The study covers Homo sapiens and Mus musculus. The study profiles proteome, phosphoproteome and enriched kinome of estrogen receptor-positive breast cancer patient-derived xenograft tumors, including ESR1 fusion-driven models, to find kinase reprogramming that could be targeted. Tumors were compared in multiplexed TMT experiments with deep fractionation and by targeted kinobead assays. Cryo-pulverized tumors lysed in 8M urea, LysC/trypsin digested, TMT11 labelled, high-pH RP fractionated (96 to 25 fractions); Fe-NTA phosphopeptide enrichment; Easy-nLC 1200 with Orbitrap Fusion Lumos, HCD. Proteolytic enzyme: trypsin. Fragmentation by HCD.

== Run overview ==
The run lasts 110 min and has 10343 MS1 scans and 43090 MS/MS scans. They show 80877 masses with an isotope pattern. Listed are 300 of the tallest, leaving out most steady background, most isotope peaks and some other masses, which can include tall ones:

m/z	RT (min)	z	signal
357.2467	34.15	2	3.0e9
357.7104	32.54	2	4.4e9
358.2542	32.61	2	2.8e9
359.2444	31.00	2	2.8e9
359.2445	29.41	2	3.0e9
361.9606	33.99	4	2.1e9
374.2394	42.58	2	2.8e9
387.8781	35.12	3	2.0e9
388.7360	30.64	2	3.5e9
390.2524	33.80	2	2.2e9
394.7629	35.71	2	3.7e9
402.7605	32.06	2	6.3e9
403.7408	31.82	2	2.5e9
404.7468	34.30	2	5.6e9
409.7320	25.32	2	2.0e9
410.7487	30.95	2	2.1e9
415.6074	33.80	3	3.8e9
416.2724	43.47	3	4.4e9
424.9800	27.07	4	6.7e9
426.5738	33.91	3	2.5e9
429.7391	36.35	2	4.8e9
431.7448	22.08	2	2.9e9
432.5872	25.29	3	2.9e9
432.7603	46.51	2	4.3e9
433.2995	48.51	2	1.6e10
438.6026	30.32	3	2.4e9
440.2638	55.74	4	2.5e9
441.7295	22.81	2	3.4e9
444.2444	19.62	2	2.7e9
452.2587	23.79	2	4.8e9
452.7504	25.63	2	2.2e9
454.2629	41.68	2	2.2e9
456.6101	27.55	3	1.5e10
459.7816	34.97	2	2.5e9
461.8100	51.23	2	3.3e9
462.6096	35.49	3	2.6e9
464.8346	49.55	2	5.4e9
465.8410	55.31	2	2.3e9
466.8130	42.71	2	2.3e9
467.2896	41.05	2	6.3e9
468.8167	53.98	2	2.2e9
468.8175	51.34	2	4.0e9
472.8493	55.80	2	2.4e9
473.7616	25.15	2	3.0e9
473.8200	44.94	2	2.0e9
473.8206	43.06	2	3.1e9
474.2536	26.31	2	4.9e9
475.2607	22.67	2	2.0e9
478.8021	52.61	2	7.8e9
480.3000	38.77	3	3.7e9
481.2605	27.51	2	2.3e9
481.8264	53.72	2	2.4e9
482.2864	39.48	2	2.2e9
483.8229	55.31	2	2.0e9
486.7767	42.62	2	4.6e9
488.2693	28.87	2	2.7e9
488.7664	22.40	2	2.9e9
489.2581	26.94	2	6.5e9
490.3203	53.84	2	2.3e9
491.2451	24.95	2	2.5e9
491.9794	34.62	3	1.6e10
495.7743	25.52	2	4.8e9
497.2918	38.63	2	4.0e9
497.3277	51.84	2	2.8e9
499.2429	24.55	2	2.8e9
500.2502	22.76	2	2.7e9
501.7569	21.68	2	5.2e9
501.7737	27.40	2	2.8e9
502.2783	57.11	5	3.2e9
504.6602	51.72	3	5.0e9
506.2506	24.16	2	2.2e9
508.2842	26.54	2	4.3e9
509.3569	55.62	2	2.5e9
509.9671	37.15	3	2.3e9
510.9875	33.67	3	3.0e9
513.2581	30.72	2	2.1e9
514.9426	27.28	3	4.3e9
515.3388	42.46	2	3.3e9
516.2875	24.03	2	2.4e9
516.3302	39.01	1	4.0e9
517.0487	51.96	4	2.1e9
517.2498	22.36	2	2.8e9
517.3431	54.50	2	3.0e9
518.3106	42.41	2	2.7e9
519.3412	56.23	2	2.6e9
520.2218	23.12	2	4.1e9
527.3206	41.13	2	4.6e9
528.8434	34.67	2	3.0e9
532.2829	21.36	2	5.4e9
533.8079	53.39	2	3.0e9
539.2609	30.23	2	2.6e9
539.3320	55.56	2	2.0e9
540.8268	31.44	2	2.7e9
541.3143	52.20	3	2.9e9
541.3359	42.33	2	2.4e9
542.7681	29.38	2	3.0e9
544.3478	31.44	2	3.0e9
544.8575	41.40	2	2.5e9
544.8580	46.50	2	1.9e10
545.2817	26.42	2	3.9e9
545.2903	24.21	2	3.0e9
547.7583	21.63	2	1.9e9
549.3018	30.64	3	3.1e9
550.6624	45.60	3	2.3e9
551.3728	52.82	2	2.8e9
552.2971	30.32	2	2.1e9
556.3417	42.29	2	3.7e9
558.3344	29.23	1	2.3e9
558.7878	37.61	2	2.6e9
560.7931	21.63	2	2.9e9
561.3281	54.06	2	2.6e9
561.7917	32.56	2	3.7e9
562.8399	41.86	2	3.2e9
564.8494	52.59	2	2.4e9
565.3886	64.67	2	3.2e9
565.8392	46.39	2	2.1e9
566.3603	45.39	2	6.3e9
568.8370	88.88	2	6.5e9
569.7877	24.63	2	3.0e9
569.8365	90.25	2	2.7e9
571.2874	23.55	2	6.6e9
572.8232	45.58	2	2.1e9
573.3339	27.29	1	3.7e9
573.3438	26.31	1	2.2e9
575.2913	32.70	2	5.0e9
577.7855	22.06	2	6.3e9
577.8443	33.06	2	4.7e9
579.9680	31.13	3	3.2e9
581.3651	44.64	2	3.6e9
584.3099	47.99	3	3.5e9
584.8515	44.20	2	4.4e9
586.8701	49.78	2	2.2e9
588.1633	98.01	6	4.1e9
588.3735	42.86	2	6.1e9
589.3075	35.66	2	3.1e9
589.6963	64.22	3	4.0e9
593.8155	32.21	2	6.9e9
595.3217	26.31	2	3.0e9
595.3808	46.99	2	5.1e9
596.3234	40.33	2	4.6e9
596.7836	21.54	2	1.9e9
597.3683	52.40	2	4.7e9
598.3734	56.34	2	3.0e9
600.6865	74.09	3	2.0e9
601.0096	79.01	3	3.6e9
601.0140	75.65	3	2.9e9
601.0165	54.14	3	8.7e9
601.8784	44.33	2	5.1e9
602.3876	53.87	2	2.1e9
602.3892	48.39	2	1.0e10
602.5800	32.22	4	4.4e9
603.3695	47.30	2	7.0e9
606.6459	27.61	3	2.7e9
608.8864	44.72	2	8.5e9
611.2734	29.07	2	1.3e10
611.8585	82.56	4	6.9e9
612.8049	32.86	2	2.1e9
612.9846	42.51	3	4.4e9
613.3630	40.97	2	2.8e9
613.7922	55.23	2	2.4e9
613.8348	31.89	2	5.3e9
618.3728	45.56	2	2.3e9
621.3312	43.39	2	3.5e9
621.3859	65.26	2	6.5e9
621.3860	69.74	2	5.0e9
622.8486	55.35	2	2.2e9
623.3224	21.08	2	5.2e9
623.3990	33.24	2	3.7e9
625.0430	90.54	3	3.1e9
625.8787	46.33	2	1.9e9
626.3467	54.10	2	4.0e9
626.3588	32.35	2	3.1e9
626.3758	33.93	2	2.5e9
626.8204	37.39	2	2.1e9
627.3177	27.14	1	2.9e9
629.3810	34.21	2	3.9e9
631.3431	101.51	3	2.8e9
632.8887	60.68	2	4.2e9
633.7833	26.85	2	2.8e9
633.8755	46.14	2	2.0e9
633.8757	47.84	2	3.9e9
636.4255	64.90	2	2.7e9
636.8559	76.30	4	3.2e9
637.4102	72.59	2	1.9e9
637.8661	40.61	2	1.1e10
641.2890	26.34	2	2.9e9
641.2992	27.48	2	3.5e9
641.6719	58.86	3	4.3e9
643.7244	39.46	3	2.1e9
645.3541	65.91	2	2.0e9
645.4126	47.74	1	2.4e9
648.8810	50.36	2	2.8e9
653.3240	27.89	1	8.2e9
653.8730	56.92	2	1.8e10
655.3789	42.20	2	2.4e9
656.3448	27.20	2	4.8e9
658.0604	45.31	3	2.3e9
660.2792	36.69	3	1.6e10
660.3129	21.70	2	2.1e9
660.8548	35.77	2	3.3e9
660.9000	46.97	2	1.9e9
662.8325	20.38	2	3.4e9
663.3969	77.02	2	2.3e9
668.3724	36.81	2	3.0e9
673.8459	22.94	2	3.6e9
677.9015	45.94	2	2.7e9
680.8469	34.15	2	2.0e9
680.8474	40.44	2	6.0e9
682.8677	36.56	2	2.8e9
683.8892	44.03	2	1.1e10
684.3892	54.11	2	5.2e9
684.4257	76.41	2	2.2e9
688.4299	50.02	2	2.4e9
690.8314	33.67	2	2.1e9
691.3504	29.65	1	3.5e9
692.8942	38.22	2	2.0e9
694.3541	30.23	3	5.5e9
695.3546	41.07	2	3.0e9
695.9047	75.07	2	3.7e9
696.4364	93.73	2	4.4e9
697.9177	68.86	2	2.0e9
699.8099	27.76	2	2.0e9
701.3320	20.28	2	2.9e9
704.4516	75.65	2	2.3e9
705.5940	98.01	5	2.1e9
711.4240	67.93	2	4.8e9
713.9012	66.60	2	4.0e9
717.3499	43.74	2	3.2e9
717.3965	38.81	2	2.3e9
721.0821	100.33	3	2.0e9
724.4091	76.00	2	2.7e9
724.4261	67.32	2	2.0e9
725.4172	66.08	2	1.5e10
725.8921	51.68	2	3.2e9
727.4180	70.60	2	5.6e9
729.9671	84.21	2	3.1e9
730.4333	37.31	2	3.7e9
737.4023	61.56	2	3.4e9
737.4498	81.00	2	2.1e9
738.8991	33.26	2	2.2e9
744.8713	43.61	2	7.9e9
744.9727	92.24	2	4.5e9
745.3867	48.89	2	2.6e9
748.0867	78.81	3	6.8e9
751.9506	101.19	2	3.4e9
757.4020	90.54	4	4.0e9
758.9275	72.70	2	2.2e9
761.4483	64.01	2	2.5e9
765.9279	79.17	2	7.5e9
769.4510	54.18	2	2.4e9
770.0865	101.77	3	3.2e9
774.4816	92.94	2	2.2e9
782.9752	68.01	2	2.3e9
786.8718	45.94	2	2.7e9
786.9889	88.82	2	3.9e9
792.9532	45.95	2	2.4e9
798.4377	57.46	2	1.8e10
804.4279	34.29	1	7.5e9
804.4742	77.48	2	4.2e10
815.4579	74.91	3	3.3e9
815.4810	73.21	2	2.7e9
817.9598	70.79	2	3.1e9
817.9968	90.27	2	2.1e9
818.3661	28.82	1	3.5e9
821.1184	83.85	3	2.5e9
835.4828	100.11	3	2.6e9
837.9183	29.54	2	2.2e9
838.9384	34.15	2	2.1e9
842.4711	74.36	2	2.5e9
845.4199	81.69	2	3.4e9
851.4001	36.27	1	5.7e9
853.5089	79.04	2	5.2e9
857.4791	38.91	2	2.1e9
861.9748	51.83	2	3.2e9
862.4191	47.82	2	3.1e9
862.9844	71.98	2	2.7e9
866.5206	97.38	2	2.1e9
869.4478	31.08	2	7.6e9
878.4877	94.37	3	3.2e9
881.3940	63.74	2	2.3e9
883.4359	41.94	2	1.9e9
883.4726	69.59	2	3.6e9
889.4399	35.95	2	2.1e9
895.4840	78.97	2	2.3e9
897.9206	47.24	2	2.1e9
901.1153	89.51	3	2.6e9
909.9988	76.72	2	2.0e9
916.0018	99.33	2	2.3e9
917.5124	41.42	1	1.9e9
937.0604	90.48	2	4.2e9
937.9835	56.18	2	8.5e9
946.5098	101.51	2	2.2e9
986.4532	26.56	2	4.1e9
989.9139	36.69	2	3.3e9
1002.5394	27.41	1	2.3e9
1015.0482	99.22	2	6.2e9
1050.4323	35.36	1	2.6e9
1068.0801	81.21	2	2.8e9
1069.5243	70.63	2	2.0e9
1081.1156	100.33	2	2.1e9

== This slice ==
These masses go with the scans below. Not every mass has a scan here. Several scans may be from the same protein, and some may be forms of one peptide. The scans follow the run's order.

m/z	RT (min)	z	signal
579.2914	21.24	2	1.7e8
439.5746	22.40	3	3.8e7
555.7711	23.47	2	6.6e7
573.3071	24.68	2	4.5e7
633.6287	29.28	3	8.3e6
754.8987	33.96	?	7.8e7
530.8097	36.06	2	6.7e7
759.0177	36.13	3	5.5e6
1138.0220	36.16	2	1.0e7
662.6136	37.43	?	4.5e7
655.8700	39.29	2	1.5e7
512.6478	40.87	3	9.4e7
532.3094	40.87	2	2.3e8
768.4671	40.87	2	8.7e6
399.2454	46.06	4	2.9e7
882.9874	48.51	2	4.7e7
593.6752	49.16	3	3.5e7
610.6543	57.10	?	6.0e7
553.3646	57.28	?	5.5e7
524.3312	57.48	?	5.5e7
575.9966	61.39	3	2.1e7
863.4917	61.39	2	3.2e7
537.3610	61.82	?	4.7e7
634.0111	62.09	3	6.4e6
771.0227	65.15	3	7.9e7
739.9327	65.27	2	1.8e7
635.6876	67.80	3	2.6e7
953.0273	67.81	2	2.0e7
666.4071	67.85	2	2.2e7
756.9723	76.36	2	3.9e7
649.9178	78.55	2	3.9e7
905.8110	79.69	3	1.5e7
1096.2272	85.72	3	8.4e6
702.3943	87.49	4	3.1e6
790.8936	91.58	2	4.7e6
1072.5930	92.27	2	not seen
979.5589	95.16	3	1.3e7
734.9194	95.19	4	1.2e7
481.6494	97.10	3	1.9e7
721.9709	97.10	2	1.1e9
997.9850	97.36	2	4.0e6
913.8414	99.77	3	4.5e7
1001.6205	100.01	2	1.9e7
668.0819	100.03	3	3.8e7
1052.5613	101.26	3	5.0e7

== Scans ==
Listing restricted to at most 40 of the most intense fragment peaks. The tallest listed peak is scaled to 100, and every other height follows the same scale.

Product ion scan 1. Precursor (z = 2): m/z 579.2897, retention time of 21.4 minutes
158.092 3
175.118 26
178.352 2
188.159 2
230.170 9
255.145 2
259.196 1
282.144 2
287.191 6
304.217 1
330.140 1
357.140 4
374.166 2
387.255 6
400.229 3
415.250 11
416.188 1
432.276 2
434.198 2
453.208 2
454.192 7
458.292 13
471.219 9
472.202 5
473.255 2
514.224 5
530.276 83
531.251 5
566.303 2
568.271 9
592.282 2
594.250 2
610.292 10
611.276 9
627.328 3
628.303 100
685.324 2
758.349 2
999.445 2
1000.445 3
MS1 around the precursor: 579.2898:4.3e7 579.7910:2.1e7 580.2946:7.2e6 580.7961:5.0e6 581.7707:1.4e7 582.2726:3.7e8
Explained peaks: 628.303 = y6 | 530.276 = b3 | 175.118 = y1 | 415.250 = b2 | 611.276 = y6-17 | 230.170 = intact tag | 454.192 = int(PPSGD) | 387.255 = a2 | 287.191 = b1 | 514.224 = y5-17 | 531.251 = y5 | 357.140 = int(PSGD) | 627.328 = b4 | 158.092 = y1-17 | 434.198 = y4 | 282.144 = int(PPS) | 259.196 = a1 | 416.188 = y4-18 | 330.140 = y3-17
Rank 1: [+229.1629]-GQDPPSGDR (near certain)

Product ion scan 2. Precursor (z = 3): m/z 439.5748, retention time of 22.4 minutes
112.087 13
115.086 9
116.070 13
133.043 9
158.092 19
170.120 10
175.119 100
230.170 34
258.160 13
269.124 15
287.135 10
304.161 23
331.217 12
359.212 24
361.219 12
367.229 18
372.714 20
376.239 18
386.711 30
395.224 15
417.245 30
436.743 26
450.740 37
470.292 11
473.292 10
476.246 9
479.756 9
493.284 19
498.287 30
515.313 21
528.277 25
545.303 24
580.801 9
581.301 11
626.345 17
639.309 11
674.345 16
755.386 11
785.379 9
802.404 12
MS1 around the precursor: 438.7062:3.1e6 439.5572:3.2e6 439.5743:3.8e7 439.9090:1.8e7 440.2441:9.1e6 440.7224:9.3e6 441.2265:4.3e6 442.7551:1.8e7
Explained peaks: 175.119 = y1 | 450.740 = b5^2 | 230.170 = intact tag | 417.245 = y3 | 498.287 = b2-17 | 386.711 = b4^2 | 528.277 = y4-17 | 545.303 = y4 | 359.212 = b1 | 304.161 = y2 | 515.313 = b2 | 158.092 = y1-17 | 626.345 = b3-17 | 674.345 = y5 | 258.160 = b2^2 | 112.087 = immonium R-17 | 802.404 = y6 | 331.217 = a1 | 755.386 = b4-17 | 287.135 = y2-17 | 479.756 = y7^2 | 785.379 = y6-17
Rank 1: [+229.1629]-ERQEQLER (near certain)

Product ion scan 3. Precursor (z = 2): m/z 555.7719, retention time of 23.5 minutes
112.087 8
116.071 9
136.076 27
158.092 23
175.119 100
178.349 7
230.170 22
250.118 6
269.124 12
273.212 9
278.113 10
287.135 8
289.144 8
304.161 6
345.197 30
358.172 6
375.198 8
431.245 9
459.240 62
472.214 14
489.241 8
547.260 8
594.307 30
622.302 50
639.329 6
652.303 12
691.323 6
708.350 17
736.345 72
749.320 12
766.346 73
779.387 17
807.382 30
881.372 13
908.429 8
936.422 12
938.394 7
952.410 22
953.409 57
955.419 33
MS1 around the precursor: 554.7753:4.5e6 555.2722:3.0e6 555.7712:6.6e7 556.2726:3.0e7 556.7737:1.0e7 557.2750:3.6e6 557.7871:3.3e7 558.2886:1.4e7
Explained peaks: 175.119 = y1 | 766.346 = y6 | 736.345 = b4 | 459.240 = b2 | 622.302 = b3 | 345.197 = b1 | 594.307 = a3 | 807.382 = b5 | 136.076 = immonium Y | 158.092 = y1-17 | 230.170 = intact tag | 708.350 = a4 | 779.387 = a5 | 472.214 = y4-17 | 652.303 = y5 | 749.320 = y6-17 | 936.422 = b6 | 278.113 = int(NY) | 431.245 = a2 | 547.260 = prec-17^2 | 908.429 = a6 | 375.198 = y3 | 287.135 = y2-17 | 489.241 = y4 | 112.087 = immonium R-17 | 304.161 = y2 | 250.118 = int(NY-28) | 358.172 = y3-17
Rank 1: [+229.1629]-DNYNAER (near certain)

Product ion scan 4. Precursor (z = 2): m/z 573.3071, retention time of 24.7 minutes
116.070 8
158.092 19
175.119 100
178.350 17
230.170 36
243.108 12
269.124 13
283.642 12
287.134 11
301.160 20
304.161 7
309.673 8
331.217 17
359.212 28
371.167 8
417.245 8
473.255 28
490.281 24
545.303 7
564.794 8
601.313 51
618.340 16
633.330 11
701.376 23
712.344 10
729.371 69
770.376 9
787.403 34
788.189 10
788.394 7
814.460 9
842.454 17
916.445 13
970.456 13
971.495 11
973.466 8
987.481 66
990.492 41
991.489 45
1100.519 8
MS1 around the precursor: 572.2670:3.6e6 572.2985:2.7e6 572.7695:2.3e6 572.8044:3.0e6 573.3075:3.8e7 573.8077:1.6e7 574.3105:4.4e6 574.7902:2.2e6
Explained peaks: 175.119 = y1 | 729.371 = b4 | 601.313 = b3 | 230.170 = intact tag | 787.403 = y6 | 473.255 = b2 | 359.212 = b1 | 701.376 = a4 | 158.092 = y1-17 | 331.217 = a1 | 842.454 = b5 | 243.108 = int(NQ) | 971.495 = b6 | 287.134 = y2-17 | 712.344 = b4-17 | 770.376 = y6-17 | 814.460 = a5 | 417.245 = y3 | 371.167 = int(NQQ) | 564.794 = prec-17^2 | 304.161 = y2 | 545.303 = y4
Rank 1: [+229.1629]-ENQQLER (near certain)

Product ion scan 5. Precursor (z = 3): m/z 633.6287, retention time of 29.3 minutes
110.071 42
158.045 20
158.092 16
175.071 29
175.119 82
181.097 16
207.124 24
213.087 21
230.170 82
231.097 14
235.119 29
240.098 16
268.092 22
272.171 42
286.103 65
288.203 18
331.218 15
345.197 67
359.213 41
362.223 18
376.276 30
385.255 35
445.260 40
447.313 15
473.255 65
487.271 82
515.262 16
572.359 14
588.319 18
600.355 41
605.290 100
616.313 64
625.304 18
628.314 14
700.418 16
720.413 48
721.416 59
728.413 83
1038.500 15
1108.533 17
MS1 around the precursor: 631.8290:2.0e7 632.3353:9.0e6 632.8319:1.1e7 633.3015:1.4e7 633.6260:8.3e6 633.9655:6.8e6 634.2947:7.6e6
Explained peaks: 728.413 = b4 | 230.170 = intact tag | 487.271 = b2 | 473.255 = b6-17^2 | 110.071 = immonium H | 359.213 = b1 | 600.355 = b3 | 700.418 = a4 | 331.218 = a1 | 231.097 = y2-18 | 572.359 = a3
Rank 1: [+229.1629]-EQLQPHENGEGNSET as its M+1 isotope (likely)

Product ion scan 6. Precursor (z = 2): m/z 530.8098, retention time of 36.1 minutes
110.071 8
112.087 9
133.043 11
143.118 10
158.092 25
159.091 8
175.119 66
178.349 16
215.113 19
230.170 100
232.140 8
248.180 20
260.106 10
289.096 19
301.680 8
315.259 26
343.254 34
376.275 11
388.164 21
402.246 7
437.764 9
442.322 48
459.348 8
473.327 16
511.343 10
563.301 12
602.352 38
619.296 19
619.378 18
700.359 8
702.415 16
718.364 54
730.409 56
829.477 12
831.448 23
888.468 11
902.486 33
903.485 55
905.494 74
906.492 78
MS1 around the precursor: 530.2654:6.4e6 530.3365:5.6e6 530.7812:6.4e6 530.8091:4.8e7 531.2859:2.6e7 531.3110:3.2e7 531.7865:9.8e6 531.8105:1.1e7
Explained peaks: 230.170 = intact tag | 175.119 = y1 | 730.409 = b4 | 718.364 = y6 | 442.322 = b2 | 602.352 = b3 | 343.254 = b1 | 315.259 = a1 | 158.092 = y1-17 | 388.164 = int(VC[+57.0215]Q) | 215.113 = y2-17 | 619.296 = y5 | 702.415 = a4 | 829.477 = b5 | 133.043 = immonium C(cam) | 112.087 = immonium R-17 | 232.140 = y2
Rank 1: [+229.1629]-IVC[+57.0215]QVGR (near certain)

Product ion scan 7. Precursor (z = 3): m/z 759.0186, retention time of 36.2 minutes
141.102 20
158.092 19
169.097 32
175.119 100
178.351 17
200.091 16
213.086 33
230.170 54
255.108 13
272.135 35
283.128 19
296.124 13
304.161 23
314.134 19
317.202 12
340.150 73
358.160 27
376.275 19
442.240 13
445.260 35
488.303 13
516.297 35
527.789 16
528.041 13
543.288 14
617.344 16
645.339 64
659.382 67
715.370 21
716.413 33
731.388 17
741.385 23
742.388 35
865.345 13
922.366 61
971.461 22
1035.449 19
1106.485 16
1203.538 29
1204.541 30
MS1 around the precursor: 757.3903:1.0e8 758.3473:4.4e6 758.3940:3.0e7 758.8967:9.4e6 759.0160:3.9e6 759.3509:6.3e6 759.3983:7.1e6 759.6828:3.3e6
Explained peaks: 175.119 = y1 | 645.339 = b4 | 922.366 = y8 | 230.170 = intact tag | 445.260 = b2 | 516.297 = b3 | 213.086 = int(PD) | 169.097 = int(PA) | 1204.541 = y11 M+1 | 1203.538 = y11 | 304.161 = y2 | 971.461 = b7 | 141.102 = int(PA-28) | 1035.449 = y9 | 158.092 = y1-17 | 314.134 = int(PDT) | 617.344 = a4 | 1106.485 = y10 | 296.124 = int(PDT-18) | 865.345 = y7 | 488.303 = a3 | 317.202 = b1
Rank 1: [+229.1629]-SQAENPDTPALGSNC[+57.0215]AEER (near certain)

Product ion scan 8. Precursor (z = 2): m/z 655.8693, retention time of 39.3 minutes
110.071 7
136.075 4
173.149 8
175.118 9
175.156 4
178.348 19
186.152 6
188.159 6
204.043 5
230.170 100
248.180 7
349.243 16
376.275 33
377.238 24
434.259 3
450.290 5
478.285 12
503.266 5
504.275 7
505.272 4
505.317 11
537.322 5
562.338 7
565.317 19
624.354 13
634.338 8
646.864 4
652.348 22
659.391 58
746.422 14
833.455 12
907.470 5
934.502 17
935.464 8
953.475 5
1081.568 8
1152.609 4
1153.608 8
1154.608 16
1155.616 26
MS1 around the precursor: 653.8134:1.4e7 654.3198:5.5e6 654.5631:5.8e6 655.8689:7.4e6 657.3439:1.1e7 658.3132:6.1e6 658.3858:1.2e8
Explained peaks: 230.170 = intact tag | 659.391 = y4 | 376.275 = y1 | 377.238 = b1 | 652.348 = b4 | 565.317 = b3 | 934.502 = y7 | 349.243 = a1 | 746.422 = y5 | 624.354 = a4 | 478.285 = b2 | 833.455 = y6 | 505.317 = y2 | 935.464 = b7 | 634.338 = b4-18 | 562.338 = y3 | 450.290 = a2 | 537.322 = a3 | 907.470 = a7 | 646.864 = prec-18^2
Rank 1: [+229.1629]-FTSSPGEK[+229.1629] (near certain)

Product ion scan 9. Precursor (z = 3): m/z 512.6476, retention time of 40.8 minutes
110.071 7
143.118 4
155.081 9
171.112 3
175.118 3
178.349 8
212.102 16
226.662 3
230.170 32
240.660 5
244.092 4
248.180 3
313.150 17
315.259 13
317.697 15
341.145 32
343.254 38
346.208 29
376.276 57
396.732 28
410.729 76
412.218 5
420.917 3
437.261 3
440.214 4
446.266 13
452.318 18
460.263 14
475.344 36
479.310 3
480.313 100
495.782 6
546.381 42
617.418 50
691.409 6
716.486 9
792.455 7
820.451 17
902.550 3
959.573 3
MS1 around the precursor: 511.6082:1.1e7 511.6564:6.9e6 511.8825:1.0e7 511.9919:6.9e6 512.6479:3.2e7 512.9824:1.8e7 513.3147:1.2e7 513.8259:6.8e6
Explained peaks: 480.313 = b2 | 410.729 = b6^2 | 376.276 = y1 | 617.418 = y4 | 546.381 = y3 | 343.254 = b1 | 475.344 = y2 | 230.170 = intact tag | 341.145 = int(PGGE) | 346.208 = b5^2 | 452.318 = a2 | 820.451 = b6 | 212.102 = int(PGG) | 317.697 = b4^2 | 460.263 = b7^2 | 315.259 = a1 | 716.486 = y5 | 155.081 = int(PG) | 792.455 = a6 | 110.071 = immonium H | 691.409 = b5 | 495.782 = b8^2 | 240.660 = b2^2 | 440.214 = int(PGGEV) | 143.118 = int(VA-28) | 244.092 = int(GGE) | 171.112 = int(VA) | 959.573 = y8 | 902.550 = y7
Rank 1: [+229.1629]-IHPGGEVAAVK[+229.1629] (near certain)

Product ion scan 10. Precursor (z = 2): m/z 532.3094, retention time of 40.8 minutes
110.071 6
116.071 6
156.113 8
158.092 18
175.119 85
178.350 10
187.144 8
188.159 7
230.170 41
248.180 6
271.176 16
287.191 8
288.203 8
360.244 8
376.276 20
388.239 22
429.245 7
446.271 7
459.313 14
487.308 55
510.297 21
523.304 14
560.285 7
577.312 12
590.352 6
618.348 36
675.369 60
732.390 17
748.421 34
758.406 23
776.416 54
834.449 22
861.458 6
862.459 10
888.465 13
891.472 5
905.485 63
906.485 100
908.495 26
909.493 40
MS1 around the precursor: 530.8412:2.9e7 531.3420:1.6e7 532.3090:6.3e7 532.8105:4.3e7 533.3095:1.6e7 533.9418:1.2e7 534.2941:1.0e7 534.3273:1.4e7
Explained peaks: 175.119 = y1 | 675.369 = b5 | 487.308 = b3 | 776.416 = b6 | 230.170 = intact tag | 618.348 = b4 | 748.421 = a6 | 758.406 = b6-18 | 388.239 = b2 | 158.092 = y1-17 | 271.176 = y2-17 | 459.313 = a3 | 523.304 = prec-18^2 | 577.312 = y5 | 360.244 = a2 | 287.191 = b1 | 288.203 = y2 | 446.271 = y4 | 429.245 = y4-17 | 560.285 = y5-17 | 590.352 = a4
Rank 1: [+229.1629]-GTVMGTLR (near certain)

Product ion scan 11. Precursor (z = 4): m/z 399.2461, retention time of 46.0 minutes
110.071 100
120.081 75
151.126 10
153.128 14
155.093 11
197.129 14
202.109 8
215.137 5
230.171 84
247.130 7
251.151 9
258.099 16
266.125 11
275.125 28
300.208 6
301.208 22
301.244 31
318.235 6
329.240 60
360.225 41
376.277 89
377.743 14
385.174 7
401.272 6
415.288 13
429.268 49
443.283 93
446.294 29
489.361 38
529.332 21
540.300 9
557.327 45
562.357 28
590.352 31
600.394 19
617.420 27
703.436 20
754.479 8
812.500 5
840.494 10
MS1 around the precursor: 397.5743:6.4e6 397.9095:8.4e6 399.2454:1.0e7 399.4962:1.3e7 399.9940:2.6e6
Explained peaks: 110.071 = immonium H | 443.283 = b2 | 376.277 = y1 | 230.171 = intact tag | 120.081 = immonium F | 329.240 = b1 | 489.361 = y2 | 590.352 = b3 | 301.244 = a1 | 562.357 = a3 | 275.125 = int(HH) | 617.420 = y3 | 703.436 = b4 | 600.394 = y3-17 | 377.743 = y4^2 | 415.288 = a2 | 266.125 = int(HQ) | 840.494 = b5 | 251.151 = int(LH) | 754.479 = y4 | 247.130 = int(HH-28) | 812.500 = a5
Rank 1: [+229.1629]-VNFLHHQLK[+229.1629] (near certain)

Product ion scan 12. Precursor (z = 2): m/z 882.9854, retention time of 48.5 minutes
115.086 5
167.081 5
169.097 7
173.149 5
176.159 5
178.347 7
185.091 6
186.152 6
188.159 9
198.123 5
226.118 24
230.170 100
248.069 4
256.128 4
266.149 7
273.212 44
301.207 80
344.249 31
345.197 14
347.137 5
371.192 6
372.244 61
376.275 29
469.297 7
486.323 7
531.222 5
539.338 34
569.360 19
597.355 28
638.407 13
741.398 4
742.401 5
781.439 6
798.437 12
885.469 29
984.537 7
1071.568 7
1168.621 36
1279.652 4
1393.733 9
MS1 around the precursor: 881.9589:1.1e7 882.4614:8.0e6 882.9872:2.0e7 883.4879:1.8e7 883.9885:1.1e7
Explained peaks: 230.170 = intact tag | 301.207 = b1 | 372.244 = b2 | 273.212 = a1 | 1168.621 = y8 | 539.338 = y2 | 344.249 = a2 | 885.469 = y5 | 376.275 = y1 | 597.355 = b4 | 226.118 = int(PQ) | 569.360 = a4 | 638.407 = y3 | 798.437 = y4 | 1393.733 = y10 | 984.537 = y6 | 469.297 = b3 | 169.097 = int(AP) | 1071.568 = y7 | 185.091 = int(PS) | 781.439 = b6 | 371.192 = int(PSVS) | 347.137 = int(VSC[+57.0215]) | 531.222 = int(PSVSC[+57.0215]) | 167.081 = int(PS-18) | 198.123 = int(PQ-28) | 248.069 = int(SC[+57.0215]) | 1279.652 = y9-17
Rank 1: [+229.1629]-AAPQPSVSC[+57.0215]VYK[+229.1629] (near certain)

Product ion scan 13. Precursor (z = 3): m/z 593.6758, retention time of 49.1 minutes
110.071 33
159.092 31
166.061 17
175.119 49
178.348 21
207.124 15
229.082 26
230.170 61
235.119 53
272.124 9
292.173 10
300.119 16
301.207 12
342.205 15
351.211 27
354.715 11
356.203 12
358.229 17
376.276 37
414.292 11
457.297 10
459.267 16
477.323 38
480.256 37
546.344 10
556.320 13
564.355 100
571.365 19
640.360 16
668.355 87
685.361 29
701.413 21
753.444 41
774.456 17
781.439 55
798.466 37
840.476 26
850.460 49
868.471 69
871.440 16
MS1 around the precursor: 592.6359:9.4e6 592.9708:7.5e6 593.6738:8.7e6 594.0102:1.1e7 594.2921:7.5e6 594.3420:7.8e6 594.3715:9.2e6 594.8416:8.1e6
Explained peaks: 564.355 = y3 | 668.355 = b6 | 868.471 = b8 | 230.170 = intact tag | 781.439 = b7 | 235.119 = int(PH) | 850.460 = b8-18 | 753.444 = a7 | 477.323 = y2 | 376.276 = y1 | 798.466 = y5 | 110.071 = immonium H | 351.211 = y4^2 | 840.476 = a8 | 701.413 = y4 | 358.229 = b2 | 640.360 = a6 | 207.124 = int(PH-28) | 342.205 = y4-18^2 | 546.344 = y3-18 | 457.297 = b3
Rank 1: [+229.1629]-GAVD[-18.0106]GGLSIPHSTK[+229.1629] (very likely)

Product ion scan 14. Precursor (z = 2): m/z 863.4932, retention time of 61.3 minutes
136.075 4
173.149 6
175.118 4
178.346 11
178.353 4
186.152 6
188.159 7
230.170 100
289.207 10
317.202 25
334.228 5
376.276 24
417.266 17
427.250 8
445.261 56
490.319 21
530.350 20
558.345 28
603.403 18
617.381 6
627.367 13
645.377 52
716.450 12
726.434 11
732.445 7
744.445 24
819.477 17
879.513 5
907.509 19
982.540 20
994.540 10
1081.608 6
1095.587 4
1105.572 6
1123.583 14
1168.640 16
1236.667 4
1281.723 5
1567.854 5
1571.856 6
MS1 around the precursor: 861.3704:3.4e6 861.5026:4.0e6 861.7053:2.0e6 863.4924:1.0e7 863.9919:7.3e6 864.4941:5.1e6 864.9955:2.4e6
Explained peaks: 230.170 = intact tag | 445.261 = b2 | 645.377 = b4 | 558.345 = b3 | 317.202 = b1 | 376.276 = y1 | 744.445 = b5 | 490.319 = y2 | 530.350 = a3 | 982.540 = y6 | 907.509 = b6 | 603.403 = y3 | 819.477 = y5 | 417.266 = a2 | 1168.640 = y8 | 1123.583 = b8 | 627.367 = b4-18 | 716.450 = a5 | 726.434 = b5-18 | 994.540 = b7 | 289.207 = a1 | 427.250 = b2-18 | 732.445 = y4 | 1081.608 = y7 | 617.381 = a4 | 1105.572 = b8-18 | 879.513 = a6 | 1281.723 = y9 | 1236.667 = b9 | 1095.587 = a8 | 136.075 = immonium Y
Rank 1: [+229.1629]-SQISVYSELNK[+229.1629] (near certain)

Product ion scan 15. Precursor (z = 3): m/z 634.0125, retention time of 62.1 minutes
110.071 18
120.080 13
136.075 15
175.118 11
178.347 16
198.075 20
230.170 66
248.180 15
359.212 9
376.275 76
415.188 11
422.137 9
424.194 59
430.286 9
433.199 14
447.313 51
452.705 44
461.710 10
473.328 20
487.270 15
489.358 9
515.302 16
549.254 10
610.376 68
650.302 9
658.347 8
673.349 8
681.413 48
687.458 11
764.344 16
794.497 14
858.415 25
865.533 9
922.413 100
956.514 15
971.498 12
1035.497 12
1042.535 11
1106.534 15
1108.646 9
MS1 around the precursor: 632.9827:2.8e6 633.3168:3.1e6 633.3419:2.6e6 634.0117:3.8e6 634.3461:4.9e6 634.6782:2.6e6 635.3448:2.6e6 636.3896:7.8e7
Explained peaks: 922.413 = b7 | 376.275 = y1 | 610.376 = y3 | 230.170 = intact tag | 447.313 = y2 | 681.413 = y4 | 858.415 = b7-64 | 764.344 = b5 | 136.075 = immonium Y | 1106.534 = b9 | 794.497 = y5 | 971.498 = b8-64 | 1035.497 = b8 | 1042.535 = b9-64 | 549.254 = b3 | 865.533 = y6 | 430.286 = y2-17 | 650.302 = b4
Rank 1: [+229.1629]-M[+15.9949]GDTNTGLALAYAK[+229.1629] (near certain)

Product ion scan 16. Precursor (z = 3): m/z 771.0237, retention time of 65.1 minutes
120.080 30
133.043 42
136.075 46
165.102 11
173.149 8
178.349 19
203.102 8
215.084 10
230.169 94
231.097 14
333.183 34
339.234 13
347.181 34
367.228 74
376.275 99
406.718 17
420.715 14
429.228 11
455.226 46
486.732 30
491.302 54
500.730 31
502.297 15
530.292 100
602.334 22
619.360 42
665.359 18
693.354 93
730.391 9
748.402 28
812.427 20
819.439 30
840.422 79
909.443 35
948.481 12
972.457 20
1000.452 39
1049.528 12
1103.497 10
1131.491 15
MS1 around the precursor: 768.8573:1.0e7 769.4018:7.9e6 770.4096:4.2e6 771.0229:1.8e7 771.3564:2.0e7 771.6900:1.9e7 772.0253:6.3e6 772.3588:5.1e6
Explained peaks: 530.292 = b2 | 376.275 = y1 | 230.169 = intact tag | 693.354 = b3 | 840.422 = b4 | 367.228 = b1 | 491.302 = y2 | 136.075 = immonium Y | 619.360 = y3 | 133.043 = immonium C(cam) | 1000.452 = b5 | 347.181 = b3^2 | 500.730 = b5^2 | 819.439 = y5 | 120.080 = immonium F | 748.402 = y4 | 602.334 = y3-17 | 972.457 = a5 | 812.427 = a4 | 665.359 = a3 | 1131.491 = b6 | 502.297 = a2 | 420.715 = b4^2 | 231.097 = int(TE) | 339.234 = a1 | 948.481 = y6 | 1049.528 = y7 | 1103.497 = a6 | 730.391 = y4-18 | 203.102 = int(TE-28)
Rank 1: [+229.1629]-HYYFC[+57.0215]MMTEAEQDK[+229.1629] (near certain)

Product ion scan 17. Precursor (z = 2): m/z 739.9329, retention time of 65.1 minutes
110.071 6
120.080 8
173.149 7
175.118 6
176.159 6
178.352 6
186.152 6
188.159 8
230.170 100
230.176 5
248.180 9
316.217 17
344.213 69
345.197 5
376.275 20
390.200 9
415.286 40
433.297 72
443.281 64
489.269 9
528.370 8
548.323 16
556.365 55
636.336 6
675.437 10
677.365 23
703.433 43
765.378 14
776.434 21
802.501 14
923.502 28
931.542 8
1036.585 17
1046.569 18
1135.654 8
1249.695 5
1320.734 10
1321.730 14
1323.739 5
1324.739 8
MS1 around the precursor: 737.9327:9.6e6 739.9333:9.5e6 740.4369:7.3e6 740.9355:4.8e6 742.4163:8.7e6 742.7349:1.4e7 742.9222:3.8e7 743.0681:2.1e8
Explained peaks: 230.170 = intact tag | 433.297 = y2 | 344.213 = b1 | 443.281 = b2 | 556.365 = b3 | 703.433 = b4 | 415.286 = a2 | 923.502 = y6 | 677.365 = y4 | 776.434 = y5 | 376.275 = y1 | 1046.569 = b7 | 316.217 = a1 | 1036.585 = y7 | 548.323 = y3 | 802.501 = b5 | 675.437 = a4 | 489.269 = int(LFVE) | 931.542 = b6 | 120.080 = immonium F | 528.370 = a3 | 1135.654 = y8
Rank 1: [+229.1629]-NVLFVEDGK[+229.1629] (near certain)

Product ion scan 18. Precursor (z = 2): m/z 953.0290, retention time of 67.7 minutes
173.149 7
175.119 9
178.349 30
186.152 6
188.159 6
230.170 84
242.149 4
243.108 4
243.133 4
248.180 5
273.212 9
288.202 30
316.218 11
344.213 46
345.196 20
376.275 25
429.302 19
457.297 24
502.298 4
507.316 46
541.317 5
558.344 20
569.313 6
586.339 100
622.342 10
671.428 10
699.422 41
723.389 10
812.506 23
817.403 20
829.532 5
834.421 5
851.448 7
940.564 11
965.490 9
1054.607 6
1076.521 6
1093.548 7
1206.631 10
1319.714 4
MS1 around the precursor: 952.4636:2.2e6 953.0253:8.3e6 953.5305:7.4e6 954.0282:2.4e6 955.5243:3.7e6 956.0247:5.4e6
Explained peaks: 586.339 = b3 | 230.170 = intact tag | 344.213 = b1 | 507.316 = y2 | 699.422 = b4 | 376.275 = y1 | 457.297 = b2 | 812.506 = b5 | 558.344 = a3 | 429.302 = a2 | 940.564 = b6 | 316.218 = a1 | 671.428 = a4 | 723.389 = y4 | 622.342 = y3 | 1206.631 = y8 | 965.490 = y6 | 851.448 = y5 | 1093.548 = y7 | 1076.521 = y7-17 | 569.313 = b3-17 | 1054.607 = b7 | 834.421 = y5-17 | 243.133 = int(LE) | 1319.714 = y9 | 243.108 = int(QN) | 242.149 = int(LQ)
Rank 1: [+229.1629]-NLEILQNQTDMK[+229.1629] (near certain)

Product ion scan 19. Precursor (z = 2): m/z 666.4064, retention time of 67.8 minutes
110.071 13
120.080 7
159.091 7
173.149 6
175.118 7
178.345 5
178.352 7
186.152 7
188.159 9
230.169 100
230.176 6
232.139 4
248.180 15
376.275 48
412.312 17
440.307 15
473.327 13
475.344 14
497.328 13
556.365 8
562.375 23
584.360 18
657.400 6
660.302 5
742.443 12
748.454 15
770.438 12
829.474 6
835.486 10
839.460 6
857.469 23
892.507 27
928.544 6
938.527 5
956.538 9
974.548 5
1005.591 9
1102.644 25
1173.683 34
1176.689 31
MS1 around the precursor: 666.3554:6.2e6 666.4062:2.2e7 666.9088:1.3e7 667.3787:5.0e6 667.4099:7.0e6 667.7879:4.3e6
Explained peaks: 230.169 = intact tag | 376.275 = y1 | 892.507 = y6 | 562.375 = y3 | 857.469 = b6 | 584.360 = b4 | 412.312 = a2 | 440.307 = b2 | 748.454 = y4 | 475.344 = y2 | 497.328 = b3 | 742.443 = a5 | 770.438 = b5 | 835.486 = y5 | 1005.591 = y7 | 956.538 = b7 | 556.365 = a4 | 159.091 = immonium W | 839.460 = b6-18 | 657.400 = prec-18^2 | 829.474 = a6 | 928.544 = a7 | 938.527 = b7-18
Rank 1: [+229.1629]-PLGSWSVK[+229.1629] (near certain)

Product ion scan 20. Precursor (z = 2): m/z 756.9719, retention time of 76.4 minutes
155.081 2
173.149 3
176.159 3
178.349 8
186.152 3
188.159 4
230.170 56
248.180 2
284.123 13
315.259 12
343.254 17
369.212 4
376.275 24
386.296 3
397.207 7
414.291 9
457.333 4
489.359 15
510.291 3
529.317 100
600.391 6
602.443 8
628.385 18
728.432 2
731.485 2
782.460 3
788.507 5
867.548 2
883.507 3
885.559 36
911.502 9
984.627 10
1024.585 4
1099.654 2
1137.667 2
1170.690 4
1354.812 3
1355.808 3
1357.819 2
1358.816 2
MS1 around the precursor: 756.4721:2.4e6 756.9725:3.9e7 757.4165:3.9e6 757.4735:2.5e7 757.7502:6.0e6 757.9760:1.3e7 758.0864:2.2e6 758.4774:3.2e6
Explained peaks: 529.317 = b3 | 230.170 = intact tag | 885.559 = y6 | 376.275 = y1 | 628.385 = b4 | 343.254 = b1 | 489.359 = y2 | 284.123 = int(PGE) | 315.259 = a1 | 984.627 = y7 | 911.502 = b7 | 414.291 = b2 | 602.443 = y3 | 397.207 = int(PGEI) | 600.391 = a4 | 788.507 = y5 | 1170.690 = y9 | 1024.585 = b8 | 883.507 = a7 | 386.296 = a2 | 782.460 = b6 | 510.291 = int(PGEIL) | 155.081 = int(PG) | 1099.654 = y8 | 731.485 = y4 | 867.548 = y6-18 | 1137.667 = b9
Rank 1: [+229.1629]-LADVPGEILK[+229.1629] (near certain)

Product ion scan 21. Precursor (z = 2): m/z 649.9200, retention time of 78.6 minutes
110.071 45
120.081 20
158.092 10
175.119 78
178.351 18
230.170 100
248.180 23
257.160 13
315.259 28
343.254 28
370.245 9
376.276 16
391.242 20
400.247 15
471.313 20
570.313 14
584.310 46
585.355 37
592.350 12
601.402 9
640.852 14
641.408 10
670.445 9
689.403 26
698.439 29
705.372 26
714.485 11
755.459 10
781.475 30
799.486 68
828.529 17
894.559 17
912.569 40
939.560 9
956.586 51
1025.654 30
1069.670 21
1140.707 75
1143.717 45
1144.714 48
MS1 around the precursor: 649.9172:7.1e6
Explained peaks: 230.170 = intact tag | 175.119 = y1 | 799.486 = b5 | 956.586 = y8 | 912.569 = b6 | 585.355 = b3 | 781.475 = b5-18 | 1025.654 = b7 | 698.439 = b4 | 315.259 = a1 | 343.254 = b1 | 471.313 = b2 | 894.559 = b6-18 | 828.529 = y7 | 257.160 = y2-17 | 714.485 = y6 | 641.408 = prec-17^2 | 158.092 = y1-17 | 601.402 = y5 | 670.445 = a4 | 370.245 = y3-17 | 939.560 = y8-17
Rank 1: [+229.1629]-IQNLTILVR (near certain)

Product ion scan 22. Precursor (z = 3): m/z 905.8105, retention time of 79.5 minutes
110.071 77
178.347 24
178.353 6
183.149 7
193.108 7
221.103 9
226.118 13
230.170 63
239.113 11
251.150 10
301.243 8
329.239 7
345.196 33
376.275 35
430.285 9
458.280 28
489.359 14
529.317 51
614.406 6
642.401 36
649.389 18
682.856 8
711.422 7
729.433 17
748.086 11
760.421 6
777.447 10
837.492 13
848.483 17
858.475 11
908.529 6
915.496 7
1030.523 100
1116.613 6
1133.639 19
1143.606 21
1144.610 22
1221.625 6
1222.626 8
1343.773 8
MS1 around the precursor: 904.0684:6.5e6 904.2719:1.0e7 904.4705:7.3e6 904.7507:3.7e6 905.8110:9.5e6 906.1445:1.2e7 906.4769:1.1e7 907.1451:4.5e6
Explained peaks: 1030.523 = b8 | 110.071 = immonium H | 230.170 = intact tag | 529.317 = b3 | 642.401 = b4 | 376.275 = y1 | 345.196 = b1 | 458.280 = b2 | 1144.610 = b9 M+1 | 1143.606 = b9 | 649.389 = y3 | 729.433 = b5 | 848.483 = y5 | 489.359 = y2 | 858.475 = b6 | 239.113 = int(HT) | 777.447 = y4 | 251.150 = int(IH) | 430.285 = a2 | 221.103 = int(HT-18) | 1222.626 = y9 M+1 | 711.422 = b5-18 | 915.496 = b7 | 760.421 = y4-17 | 1221.625 = y9 | 614.406 = a4
Rank 1: [+229.1629]-DLALSEGDIHTLGC[+57.0215]GVAQC[+57.0215]LK[+229.1629] (near certain)

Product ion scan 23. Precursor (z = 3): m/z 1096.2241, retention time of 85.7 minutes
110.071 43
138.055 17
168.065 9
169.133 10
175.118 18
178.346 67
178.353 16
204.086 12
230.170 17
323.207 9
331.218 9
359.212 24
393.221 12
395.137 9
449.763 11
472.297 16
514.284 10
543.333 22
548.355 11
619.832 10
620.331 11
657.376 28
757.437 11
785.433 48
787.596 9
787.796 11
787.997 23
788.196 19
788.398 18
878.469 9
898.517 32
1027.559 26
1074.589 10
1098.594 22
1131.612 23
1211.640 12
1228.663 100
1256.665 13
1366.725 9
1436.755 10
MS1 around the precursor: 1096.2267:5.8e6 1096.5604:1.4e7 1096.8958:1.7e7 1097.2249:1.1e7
Explained peaks: 1228.663 = y11 | 785.433 = b5 | 110.071 = immonium H | 898.517 = b6 | 657.376 = b4 | 1027.559 = b7 | 359.212 = b1 | 1131.612 = y10 | 543.333 = b3 | 1098.594 = b8 | 175.118 = y1 | 230.170 = intact tag | 472.297 = b2 | 1256.665 = b10 | 1211.640 = y11-17 | 548.355 = y4 | 757.437 = a5 | 1436.755 = y13 | 1074.589 = y9 | 395.137 = int(C[+57.0215]YA) | 331.218 = a1 | 878.469 = y7
Rank 1: [+229.1629]-ELANQLEATGVTC[+57.0215]YAAHPGPVNSELFLR (near certain)

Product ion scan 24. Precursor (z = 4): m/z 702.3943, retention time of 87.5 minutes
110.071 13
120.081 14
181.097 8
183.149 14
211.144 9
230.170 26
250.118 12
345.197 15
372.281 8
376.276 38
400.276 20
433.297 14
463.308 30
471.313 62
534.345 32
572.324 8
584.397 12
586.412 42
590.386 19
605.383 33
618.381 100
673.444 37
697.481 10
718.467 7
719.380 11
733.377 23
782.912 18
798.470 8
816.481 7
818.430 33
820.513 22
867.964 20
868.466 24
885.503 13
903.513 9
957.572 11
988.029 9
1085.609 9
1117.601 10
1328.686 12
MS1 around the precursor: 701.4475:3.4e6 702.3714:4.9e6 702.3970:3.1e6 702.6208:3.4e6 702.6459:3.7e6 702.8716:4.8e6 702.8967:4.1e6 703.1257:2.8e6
Explained peaks: 376.276 = y1 | 605.383 = y4 | 818.430 = b14^2 | 534.345 = y3 | 463.308 = y2 | 230.170 = intact tag | 868.466 = b15^2 M+1 | 733.377 = b12^2 | 867.964 = b15^2 | 782.912 = b13^2 | 345.197 = b1 | 110.071 = immonium H | 1328.686 = b11 | 988.029 = b18-17^2 | 1085.609 = b9 | 572.324 = b4 | 718.467 = y5
Rank 1: [+229.1629]-N[+0.9840]GVALTALDQDHVAVLGSPLAASK[+229.1629] (near certain)

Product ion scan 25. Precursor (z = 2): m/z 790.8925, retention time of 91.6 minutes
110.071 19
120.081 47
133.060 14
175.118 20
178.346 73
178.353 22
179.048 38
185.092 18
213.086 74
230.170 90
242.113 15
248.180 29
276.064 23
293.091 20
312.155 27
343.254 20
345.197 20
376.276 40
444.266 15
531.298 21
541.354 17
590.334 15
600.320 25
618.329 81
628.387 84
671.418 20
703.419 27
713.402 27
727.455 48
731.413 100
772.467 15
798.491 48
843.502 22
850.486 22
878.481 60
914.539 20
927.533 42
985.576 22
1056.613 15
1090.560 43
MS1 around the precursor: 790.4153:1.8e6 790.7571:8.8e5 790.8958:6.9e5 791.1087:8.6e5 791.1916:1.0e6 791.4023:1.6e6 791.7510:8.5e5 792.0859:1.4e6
Explained peaks: 731.413 = b5 | 230.170 = intact tag | 618.329 = b4 | 878.481 = b6 | 120.081 = immonium F | 1090.560 = b8 | 179.048 = y1 | 703.419 = a5 | 713.402 = b5-18 | 312.155 = int(PDV) | 600.320 = b4-18 | 276.064 = y2-17 | 850.486 = a6 | 531.298 = b3 | 345.197 = b1 | 293.091 = y2 | 590.334 = a4 | 444.266 = b2
Rank 1: [+229.1629]-DVSSLFPDVVNC[+57.0215] (near certain)

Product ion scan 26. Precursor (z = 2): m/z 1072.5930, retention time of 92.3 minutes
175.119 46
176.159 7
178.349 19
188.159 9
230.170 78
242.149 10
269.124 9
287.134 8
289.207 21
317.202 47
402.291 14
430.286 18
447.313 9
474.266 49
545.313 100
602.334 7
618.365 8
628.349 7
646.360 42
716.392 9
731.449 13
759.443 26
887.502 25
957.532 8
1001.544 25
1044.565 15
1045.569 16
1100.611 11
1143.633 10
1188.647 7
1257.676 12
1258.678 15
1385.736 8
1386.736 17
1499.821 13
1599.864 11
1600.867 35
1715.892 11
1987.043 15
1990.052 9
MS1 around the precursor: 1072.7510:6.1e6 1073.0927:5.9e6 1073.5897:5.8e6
Explained peaks: 545.313 = b3 | 230.170 = intact tag | 474.266 = y4 | 317.202 = b1 | 175.119 = y1 | 646.360 = b4 | 759.443 = b5 | 1001.544 = b7 | 887.502 = b6 | 289.207 = a1 | 430.286 = b2 | 1045.569 = y9 M+1 | 1044.565 = y9 | 1258.678 = y11 M+1 | 402.291 = a2 | 731.449 = a5 | 1257.676 = y11 | 1100.611 = b8 | 1599.864 = y14 | 242.149 = int(LQ) | 1143.633 = y10 | 716.392 = y6 | 1385.736 = y12 | 957.532 = y8 | 287.134 = y2-17 | 618.365 = a4 | 628.349 = b4-18
Rank 1: [+229.1629]-SLDTLQNVSLQLEGLER (near certain)

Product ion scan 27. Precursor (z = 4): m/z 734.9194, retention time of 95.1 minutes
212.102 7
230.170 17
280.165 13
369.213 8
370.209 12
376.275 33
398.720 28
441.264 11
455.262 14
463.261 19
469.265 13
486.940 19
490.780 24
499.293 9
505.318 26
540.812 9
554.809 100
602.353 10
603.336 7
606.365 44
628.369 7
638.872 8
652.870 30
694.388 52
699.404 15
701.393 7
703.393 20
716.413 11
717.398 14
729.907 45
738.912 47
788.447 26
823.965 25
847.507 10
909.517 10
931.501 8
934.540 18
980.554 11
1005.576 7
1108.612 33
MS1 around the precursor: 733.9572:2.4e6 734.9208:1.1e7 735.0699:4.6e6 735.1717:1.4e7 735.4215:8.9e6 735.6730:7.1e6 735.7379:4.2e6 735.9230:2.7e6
Explained peaks: 554.809 = b8^2 | 694.388 = b11-18^2 | 738.912 = b12^2 | 729.907 = b12-18^2 | 606.365 = y3 | 1108.612 = b8 | 376.275 = y1 | 652.870 = b10^2 | 398.720 = b5^2 | 505.318 = y2 | 788.447 = b13^2 | 823.965 = b14^2 | 490.780 = b7^2 | 703.393 = b11^2 | 934.540 = y6 | 230.170 = intact tag | 717.398 = y4-17 | 455.262 = b6^2 | 370.209 = b4^2 | 980.554 = b7 | 716.413 = y4-18 | 602.353 = b3 | 847.507 = y5 | 909.517 = b6 | 369.213 = int(PVTA) | 1005.576 = y7 | 603.336 = b9^2
Rank 1: [+229.1629]-MQLHGIAQPVTAVALATASLQTEK[+229.1629] (near certain)

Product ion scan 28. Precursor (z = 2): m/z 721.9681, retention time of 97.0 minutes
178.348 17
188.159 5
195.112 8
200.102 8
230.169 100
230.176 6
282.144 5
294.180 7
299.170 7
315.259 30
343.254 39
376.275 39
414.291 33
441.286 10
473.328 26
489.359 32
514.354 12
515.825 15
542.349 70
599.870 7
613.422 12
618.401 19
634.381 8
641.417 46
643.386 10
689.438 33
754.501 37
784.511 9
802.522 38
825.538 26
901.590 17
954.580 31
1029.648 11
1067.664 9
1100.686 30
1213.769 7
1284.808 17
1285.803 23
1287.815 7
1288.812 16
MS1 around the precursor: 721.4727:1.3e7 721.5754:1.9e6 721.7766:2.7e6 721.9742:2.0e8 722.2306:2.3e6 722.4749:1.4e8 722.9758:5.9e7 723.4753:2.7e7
Explained peaks: 230.169 = intact tag | 542.349 = b3 | 641.417 = b4 | 376.275 = y1 | 343.254 = b1 | 802.522 = y5 | 754.501 = b5 | 689.438 = y4 | 414.291 = b2 | 489.359 = y2 | 954.580 = b7 | 315.259 = a1 | 1100.686 = y8 | 825.538 = b6 | 618.401 = y3 | 901.590 = y6 | 613.422 = a4 | 514.354 = a3 | 1029.648 = y7 | 784.511 = y5-18 | 1067.664 = b8 | 200.102 = int(AQ) | 299.170 = int(AQV)
Rank 1: [+229.1629]-IAQVLAELK[+229.1629] (near certain)

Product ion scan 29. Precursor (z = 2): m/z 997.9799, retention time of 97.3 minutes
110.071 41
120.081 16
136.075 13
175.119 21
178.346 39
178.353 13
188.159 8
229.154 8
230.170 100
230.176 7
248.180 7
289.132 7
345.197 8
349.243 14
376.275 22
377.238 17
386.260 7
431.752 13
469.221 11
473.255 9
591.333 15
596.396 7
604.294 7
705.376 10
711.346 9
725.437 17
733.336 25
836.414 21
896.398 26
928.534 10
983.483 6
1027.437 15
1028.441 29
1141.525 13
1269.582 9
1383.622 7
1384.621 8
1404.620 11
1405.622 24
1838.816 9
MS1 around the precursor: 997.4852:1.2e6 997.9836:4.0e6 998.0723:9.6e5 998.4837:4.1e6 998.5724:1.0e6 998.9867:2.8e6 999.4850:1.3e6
Explained peaks: 230.170 = intact tag | 175.119 = y1 | 836.414 = b6 | 377.238 = b1 | 120.081 = immonium F | 591.333 = b3 | 349.243 = a1 | 136.075 = immonium Y | 1141.525 = y9-18 | 1404.620 = y12 | 469.221 = y3 | 705.376 = b5 | 711.346 = y5 | 289.132 = y2-17 | 983.483 = b7
Rank 1: [+229.1629]-FVDGGMFATELEYMR (near certain)

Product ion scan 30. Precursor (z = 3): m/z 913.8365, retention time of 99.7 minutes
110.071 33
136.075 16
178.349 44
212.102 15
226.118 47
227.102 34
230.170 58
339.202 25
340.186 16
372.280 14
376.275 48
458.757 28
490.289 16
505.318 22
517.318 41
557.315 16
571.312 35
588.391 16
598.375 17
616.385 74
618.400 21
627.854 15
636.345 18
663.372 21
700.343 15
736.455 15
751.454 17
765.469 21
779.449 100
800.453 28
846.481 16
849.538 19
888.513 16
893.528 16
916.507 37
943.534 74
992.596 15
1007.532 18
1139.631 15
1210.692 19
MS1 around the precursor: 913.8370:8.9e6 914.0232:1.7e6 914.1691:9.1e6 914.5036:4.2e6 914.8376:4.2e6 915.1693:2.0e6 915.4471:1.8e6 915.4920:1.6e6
Explained peaks: 779.449 = b5 | 616.385 = b4 | 230.170 = intact tag | 376.275 = y1 | 226.118 = int(PQ) | 517.318 = b3 | 916.507 = b6 | 571.312 = b8^2 | 110.071 = immonium H | 458.757 = b6^2 | 339.202 = int(PQL) | 505.318 = y2 | 765.469 = y4 | 618.400 = y3 | 663.372 = b10^2 | 751.454 = a5 | 598.375 = b4-18 | 888.513 = a6 | 136.075 = immonium Y | 893.528 = y5 | 588.391 = a4 | 992.596 = y6 | 627.854 = b9^2
Rank 1: [+229.1629]-SLSVYHPQLAYC[+57.0215]VVQFLEK[+229.1629] (near certain)

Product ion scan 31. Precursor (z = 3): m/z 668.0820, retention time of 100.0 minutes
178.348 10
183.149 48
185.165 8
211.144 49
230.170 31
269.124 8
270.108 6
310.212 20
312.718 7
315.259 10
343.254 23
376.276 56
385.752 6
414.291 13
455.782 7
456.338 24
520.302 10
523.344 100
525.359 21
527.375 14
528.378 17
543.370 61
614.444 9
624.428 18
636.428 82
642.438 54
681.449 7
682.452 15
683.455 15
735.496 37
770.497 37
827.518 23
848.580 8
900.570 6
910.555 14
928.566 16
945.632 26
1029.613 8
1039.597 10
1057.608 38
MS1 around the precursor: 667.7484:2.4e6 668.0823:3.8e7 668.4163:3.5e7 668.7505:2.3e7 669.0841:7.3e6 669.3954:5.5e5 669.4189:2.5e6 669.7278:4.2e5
Explained peaks: 523.344 = y2 | 636.428 = y3 | 543.370 = b3 | 376.276 = y1 | 642.438 = b4 | 211.144 = int(PL) | 183.149 = int(PL-28) | 1057.608 = b8 | 770.497 = b5 | 735.496 = y4 | 230.170 = intact tag | 945.632 = y6 | 456.338 = b2 | 343.254 = b1 | 827.518 = b6 | 525.359 = b3-18 | 310.212 = int(PLV) | 624.428 = b4-18 | 928.566 = b7 | 910.555 = b7-18 | 1039.597 = b8-18 | 315.259 = a1 | 614.444 = a4 | 1029.613 = a8 | 848.580 = y5 | 900.570 = a7
Rank 1: [+229.1629]-ILSVQGTEPLVLFK[+229.1629] (near certain)

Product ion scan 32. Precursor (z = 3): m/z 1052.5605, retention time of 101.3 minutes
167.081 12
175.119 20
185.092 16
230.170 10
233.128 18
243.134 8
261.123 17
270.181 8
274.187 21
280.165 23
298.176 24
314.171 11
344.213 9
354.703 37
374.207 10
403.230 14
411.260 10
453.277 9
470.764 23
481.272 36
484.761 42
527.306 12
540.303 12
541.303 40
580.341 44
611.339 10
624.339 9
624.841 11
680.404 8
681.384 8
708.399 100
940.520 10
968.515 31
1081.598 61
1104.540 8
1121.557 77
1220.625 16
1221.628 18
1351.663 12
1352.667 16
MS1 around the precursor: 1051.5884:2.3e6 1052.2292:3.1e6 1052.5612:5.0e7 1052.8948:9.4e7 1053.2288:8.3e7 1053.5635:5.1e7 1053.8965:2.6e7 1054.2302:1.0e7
Explained peaks: 708.399 = b4 | 1121.557 = y10 | 1081.598 = b7 | 580.341 = b3 | 484.761 = b6^2 | 541.303 = b7^2 | 354.703 = b4^2 | 481.272 = b2 | 968.515 = b6 | 298.176 = int(IPS) | 280.165 = int(IPS-18) | 274.187 = y2 | 175.119 = y1 | 233.128 = int(PY-28) | 1221.628 = y11 M+1 | 261.123 = int(PY) | 185.092 = int(PS) | 1352.667 = y12 M+1 | 1220.625 = y11 | 403.230 = y3 | 1351.663 = y12 | 167.081 = int(PS-18) | 540.303 = int(PSILE) | 314.171 = int(LEA) | 624.841 = b9-18^2 M+1 | 611.339 = int(PSILEA) | 940.520 = a6 | 411.260 = int(IPSI) | 230.170 = intact tag | 374.207 = int(PYI) | 624.339 = b9-18^2 | 453.277 = a2 | 344.213 = b1 | 243.134 = int(LE) | 1104.540 = y10-17 | 680.404 = a4
Rank 1: [+229.1629]-NHVQPYIPSILEALMVPTSQGFTEVR (very likely)

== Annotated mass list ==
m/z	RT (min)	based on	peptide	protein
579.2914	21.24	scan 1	[+229.1629]-GQDPPSGDR	MFSD10
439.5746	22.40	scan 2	[+229.1629]-ERQEQLER	ENAH
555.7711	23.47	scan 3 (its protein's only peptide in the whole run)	[+229.1629]-DNYNAER	RAB3IP (rests on one peptide)
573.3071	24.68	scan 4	[+229.1629]-ENQQLER	CCDC88C
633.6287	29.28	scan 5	[+229.1629]-EQLQPHENGEGNSET as its M+1 isotope (uncertain)	ITGAV, if the peptide is right
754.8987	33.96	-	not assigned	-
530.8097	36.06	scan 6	[+229.1629]-IVC[+57.0215]QVGR	ITGAV
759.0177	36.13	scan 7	[+229.1629]-SQAENPDTPALGSNC[+57.0215]AEER	CCDC88C
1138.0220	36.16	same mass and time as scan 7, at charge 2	[+229.1629]-SQAENPDTPALGSNC[+57.0215]AEER	CCDC88C
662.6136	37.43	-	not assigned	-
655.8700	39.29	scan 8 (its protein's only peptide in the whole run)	[+229.1629]-FTSSPGEK[+229.1629]	POGLUT2 (rests on one peptide)
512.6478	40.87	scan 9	[+229.1629]-IHPGGEVAAVK[+229.1629]	MFSD10
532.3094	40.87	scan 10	[+229.1629]-GTVMGTLR	MFSD10
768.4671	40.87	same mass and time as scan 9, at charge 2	[+229.1629]-IHPGGEVAAVK[+229.1629]	MFSD10
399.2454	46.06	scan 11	[+229.1629]-VNFLHHQLK[+229.1629]	CCDC88C
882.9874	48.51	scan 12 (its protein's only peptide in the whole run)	[+229.1629]-AAPQPSVSC[+57.0215]VYK[+229.1629]	GGCX (rests on one peptide)
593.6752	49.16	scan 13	[+229.1629]-GAVD[-18.0106]GGLSIPHSTK[+229.1629]	RPL5
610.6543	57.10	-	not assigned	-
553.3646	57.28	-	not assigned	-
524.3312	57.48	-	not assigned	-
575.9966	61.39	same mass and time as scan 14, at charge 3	[+229.1629]-SQISVYSELNK[+229.1629]	NOL11
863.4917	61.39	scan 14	[+229.1629]-SQISVYSELNK[+229.1629]	NOL11
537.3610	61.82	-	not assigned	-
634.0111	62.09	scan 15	[+229.1629]-M[+15.9949]GDTNTGLALAYAK[+229.1629]	Vwa1
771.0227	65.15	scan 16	[+229.1629]-HYYFC[+57.0215]MMTEAEQDK[+229.1629]	NIBAN2
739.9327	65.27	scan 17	[+229.1629]-NVLFVEDGK[+229.1629]	AP2B1
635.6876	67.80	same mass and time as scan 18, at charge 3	[+229.1629]-NLEILQNQTDMK[+229.1629]	MSH3
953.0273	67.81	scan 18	[+229.1629]-NLEILQNQTDMK[+229.1629]	MSH3
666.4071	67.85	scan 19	[+229.1629]-PLGSWSVK[+229.1629]	NOL11
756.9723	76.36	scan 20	[+229.1629]-LADVPGEILK[+229.1629]	MSH3
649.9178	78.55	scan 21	[+229.1629]-IQNLTILVR	CCDC88C
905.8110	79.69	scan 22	[+229.1629]-DLALSEGDIHTLGC[+57.0215]GVAQC[+57.0215]LK[+229.1629]	ITGAV
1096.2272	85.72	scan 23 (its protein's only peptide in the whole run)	[+229.1629]-ELANQLEATGVTC[+57.0215]YAAHPGPVNSELFLR	DHRS13 (rests on one peptide)
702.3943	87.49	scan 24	[+229.1629]-N[+0.9840]GVALTALDQDHVAVLGSPLAASK[+229.1629]	NOL11
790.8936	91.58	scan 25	[+229.1629]-DVSSLFPDVVNC[+57.0215]	AP2B1
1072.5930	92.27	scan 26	[+229.1629]-SLDTLQNVSLQLEGLER	CCDC88C
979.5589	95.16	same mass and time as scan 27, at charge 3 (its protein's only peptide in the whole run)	[+229.1629]-MQLHGIAQPVTAVALATASLQTEK[+229.1629]	GABPA (rests on one peptide)
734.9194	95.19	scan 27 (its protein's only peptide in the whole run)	[+229.1629]-MQLHGIAQPVTAVALATASLQTEK[+229.1629]	GABPA (rests on one peptide)
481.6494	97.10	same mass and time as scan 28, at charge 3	[+229.1629]-IAQVLAELK[+229.1629]	AP2B1 (or a close relative)
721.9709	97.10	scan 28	[+229.1629]-IAQVLAELK[+229.1629]	AP2B1 (or a close relative)
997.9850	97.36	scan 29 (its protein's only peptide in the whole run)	[+229.1629]-FVDGGMFATELEYMR	PIK3R4 (rests on one peptide)
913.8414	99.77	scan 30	[+229.1629]-SLSVYHPQLAYC[+57.0215]VVQFLEK[+229.1629]	PPP2R5C (or a close relative)
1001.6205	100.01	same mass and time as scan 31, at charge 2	[+229.1629]-ILSVQGTEPLVLFK[+229.1629]	NOL11
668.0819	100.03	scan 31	[+229.1629]-ILSVQGTEPLVLFK[+229.1629]	NOL11
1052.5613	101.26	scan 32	[+229.1629]-NHVQPYIPSILEALMVPTSQGFTEVR	NIBAN2

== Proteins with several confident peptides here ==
- Scans 1, 9 and 10: 3 peptides of Major facilitator superfamily domain-containing protein 10 (MFSD10, Q14728, Homo sapiens). These scans cover residues 260-268, 330-340 and 394-401 of its 455 residues.
- Scans 4, 7, 11, 21 and 26: 5 peptides of Protein Daple (CCDC88C, Q9P219, Homo sapiens). These scans cover residues 75-83, 681-697, 729-735, 1261-1269 and 1453-1471 of its 2028 residues.
- Scans 6 and 22: 2 peptides of Integrin alpha-V (ITGAV, P06756, Homo sapiens). These scans cover residues 891-918 of its 1048 residues. Scan 5 may belong here too.
- Scans 14, 19, 24 and 31: 4 peptides of Nucleolar protein 11 (NOL11, Q9H8H0, Homo sapiens). These scans cover residues 53-60, 112-125, 261-284 and 680-690 of its 719 residues.
- Scans 16 and 32: 2 peptides of Protein Niban 2 (NIBAN2, Q96TA1, Homo sapiens). These scans cover residues 169-182 and 337-362 of its 746 residues.
- Scans 17, 25 and 28: 3 peptides of AP-2 complex subunit beta (AP2B1, P63010, Homo sapiens). These scans cover residues 46-57, 351-359 and 823-831 of its 937 residues. 1 of the peptides could also come from a close relative.
- Scans 18 and 20: 2 peptides of DNA mismatch repair protein Msh3 (MSH3, P20585, Homo sapiens). These scans cover residues 544-555 and 1075-1084 of its 1137 residues.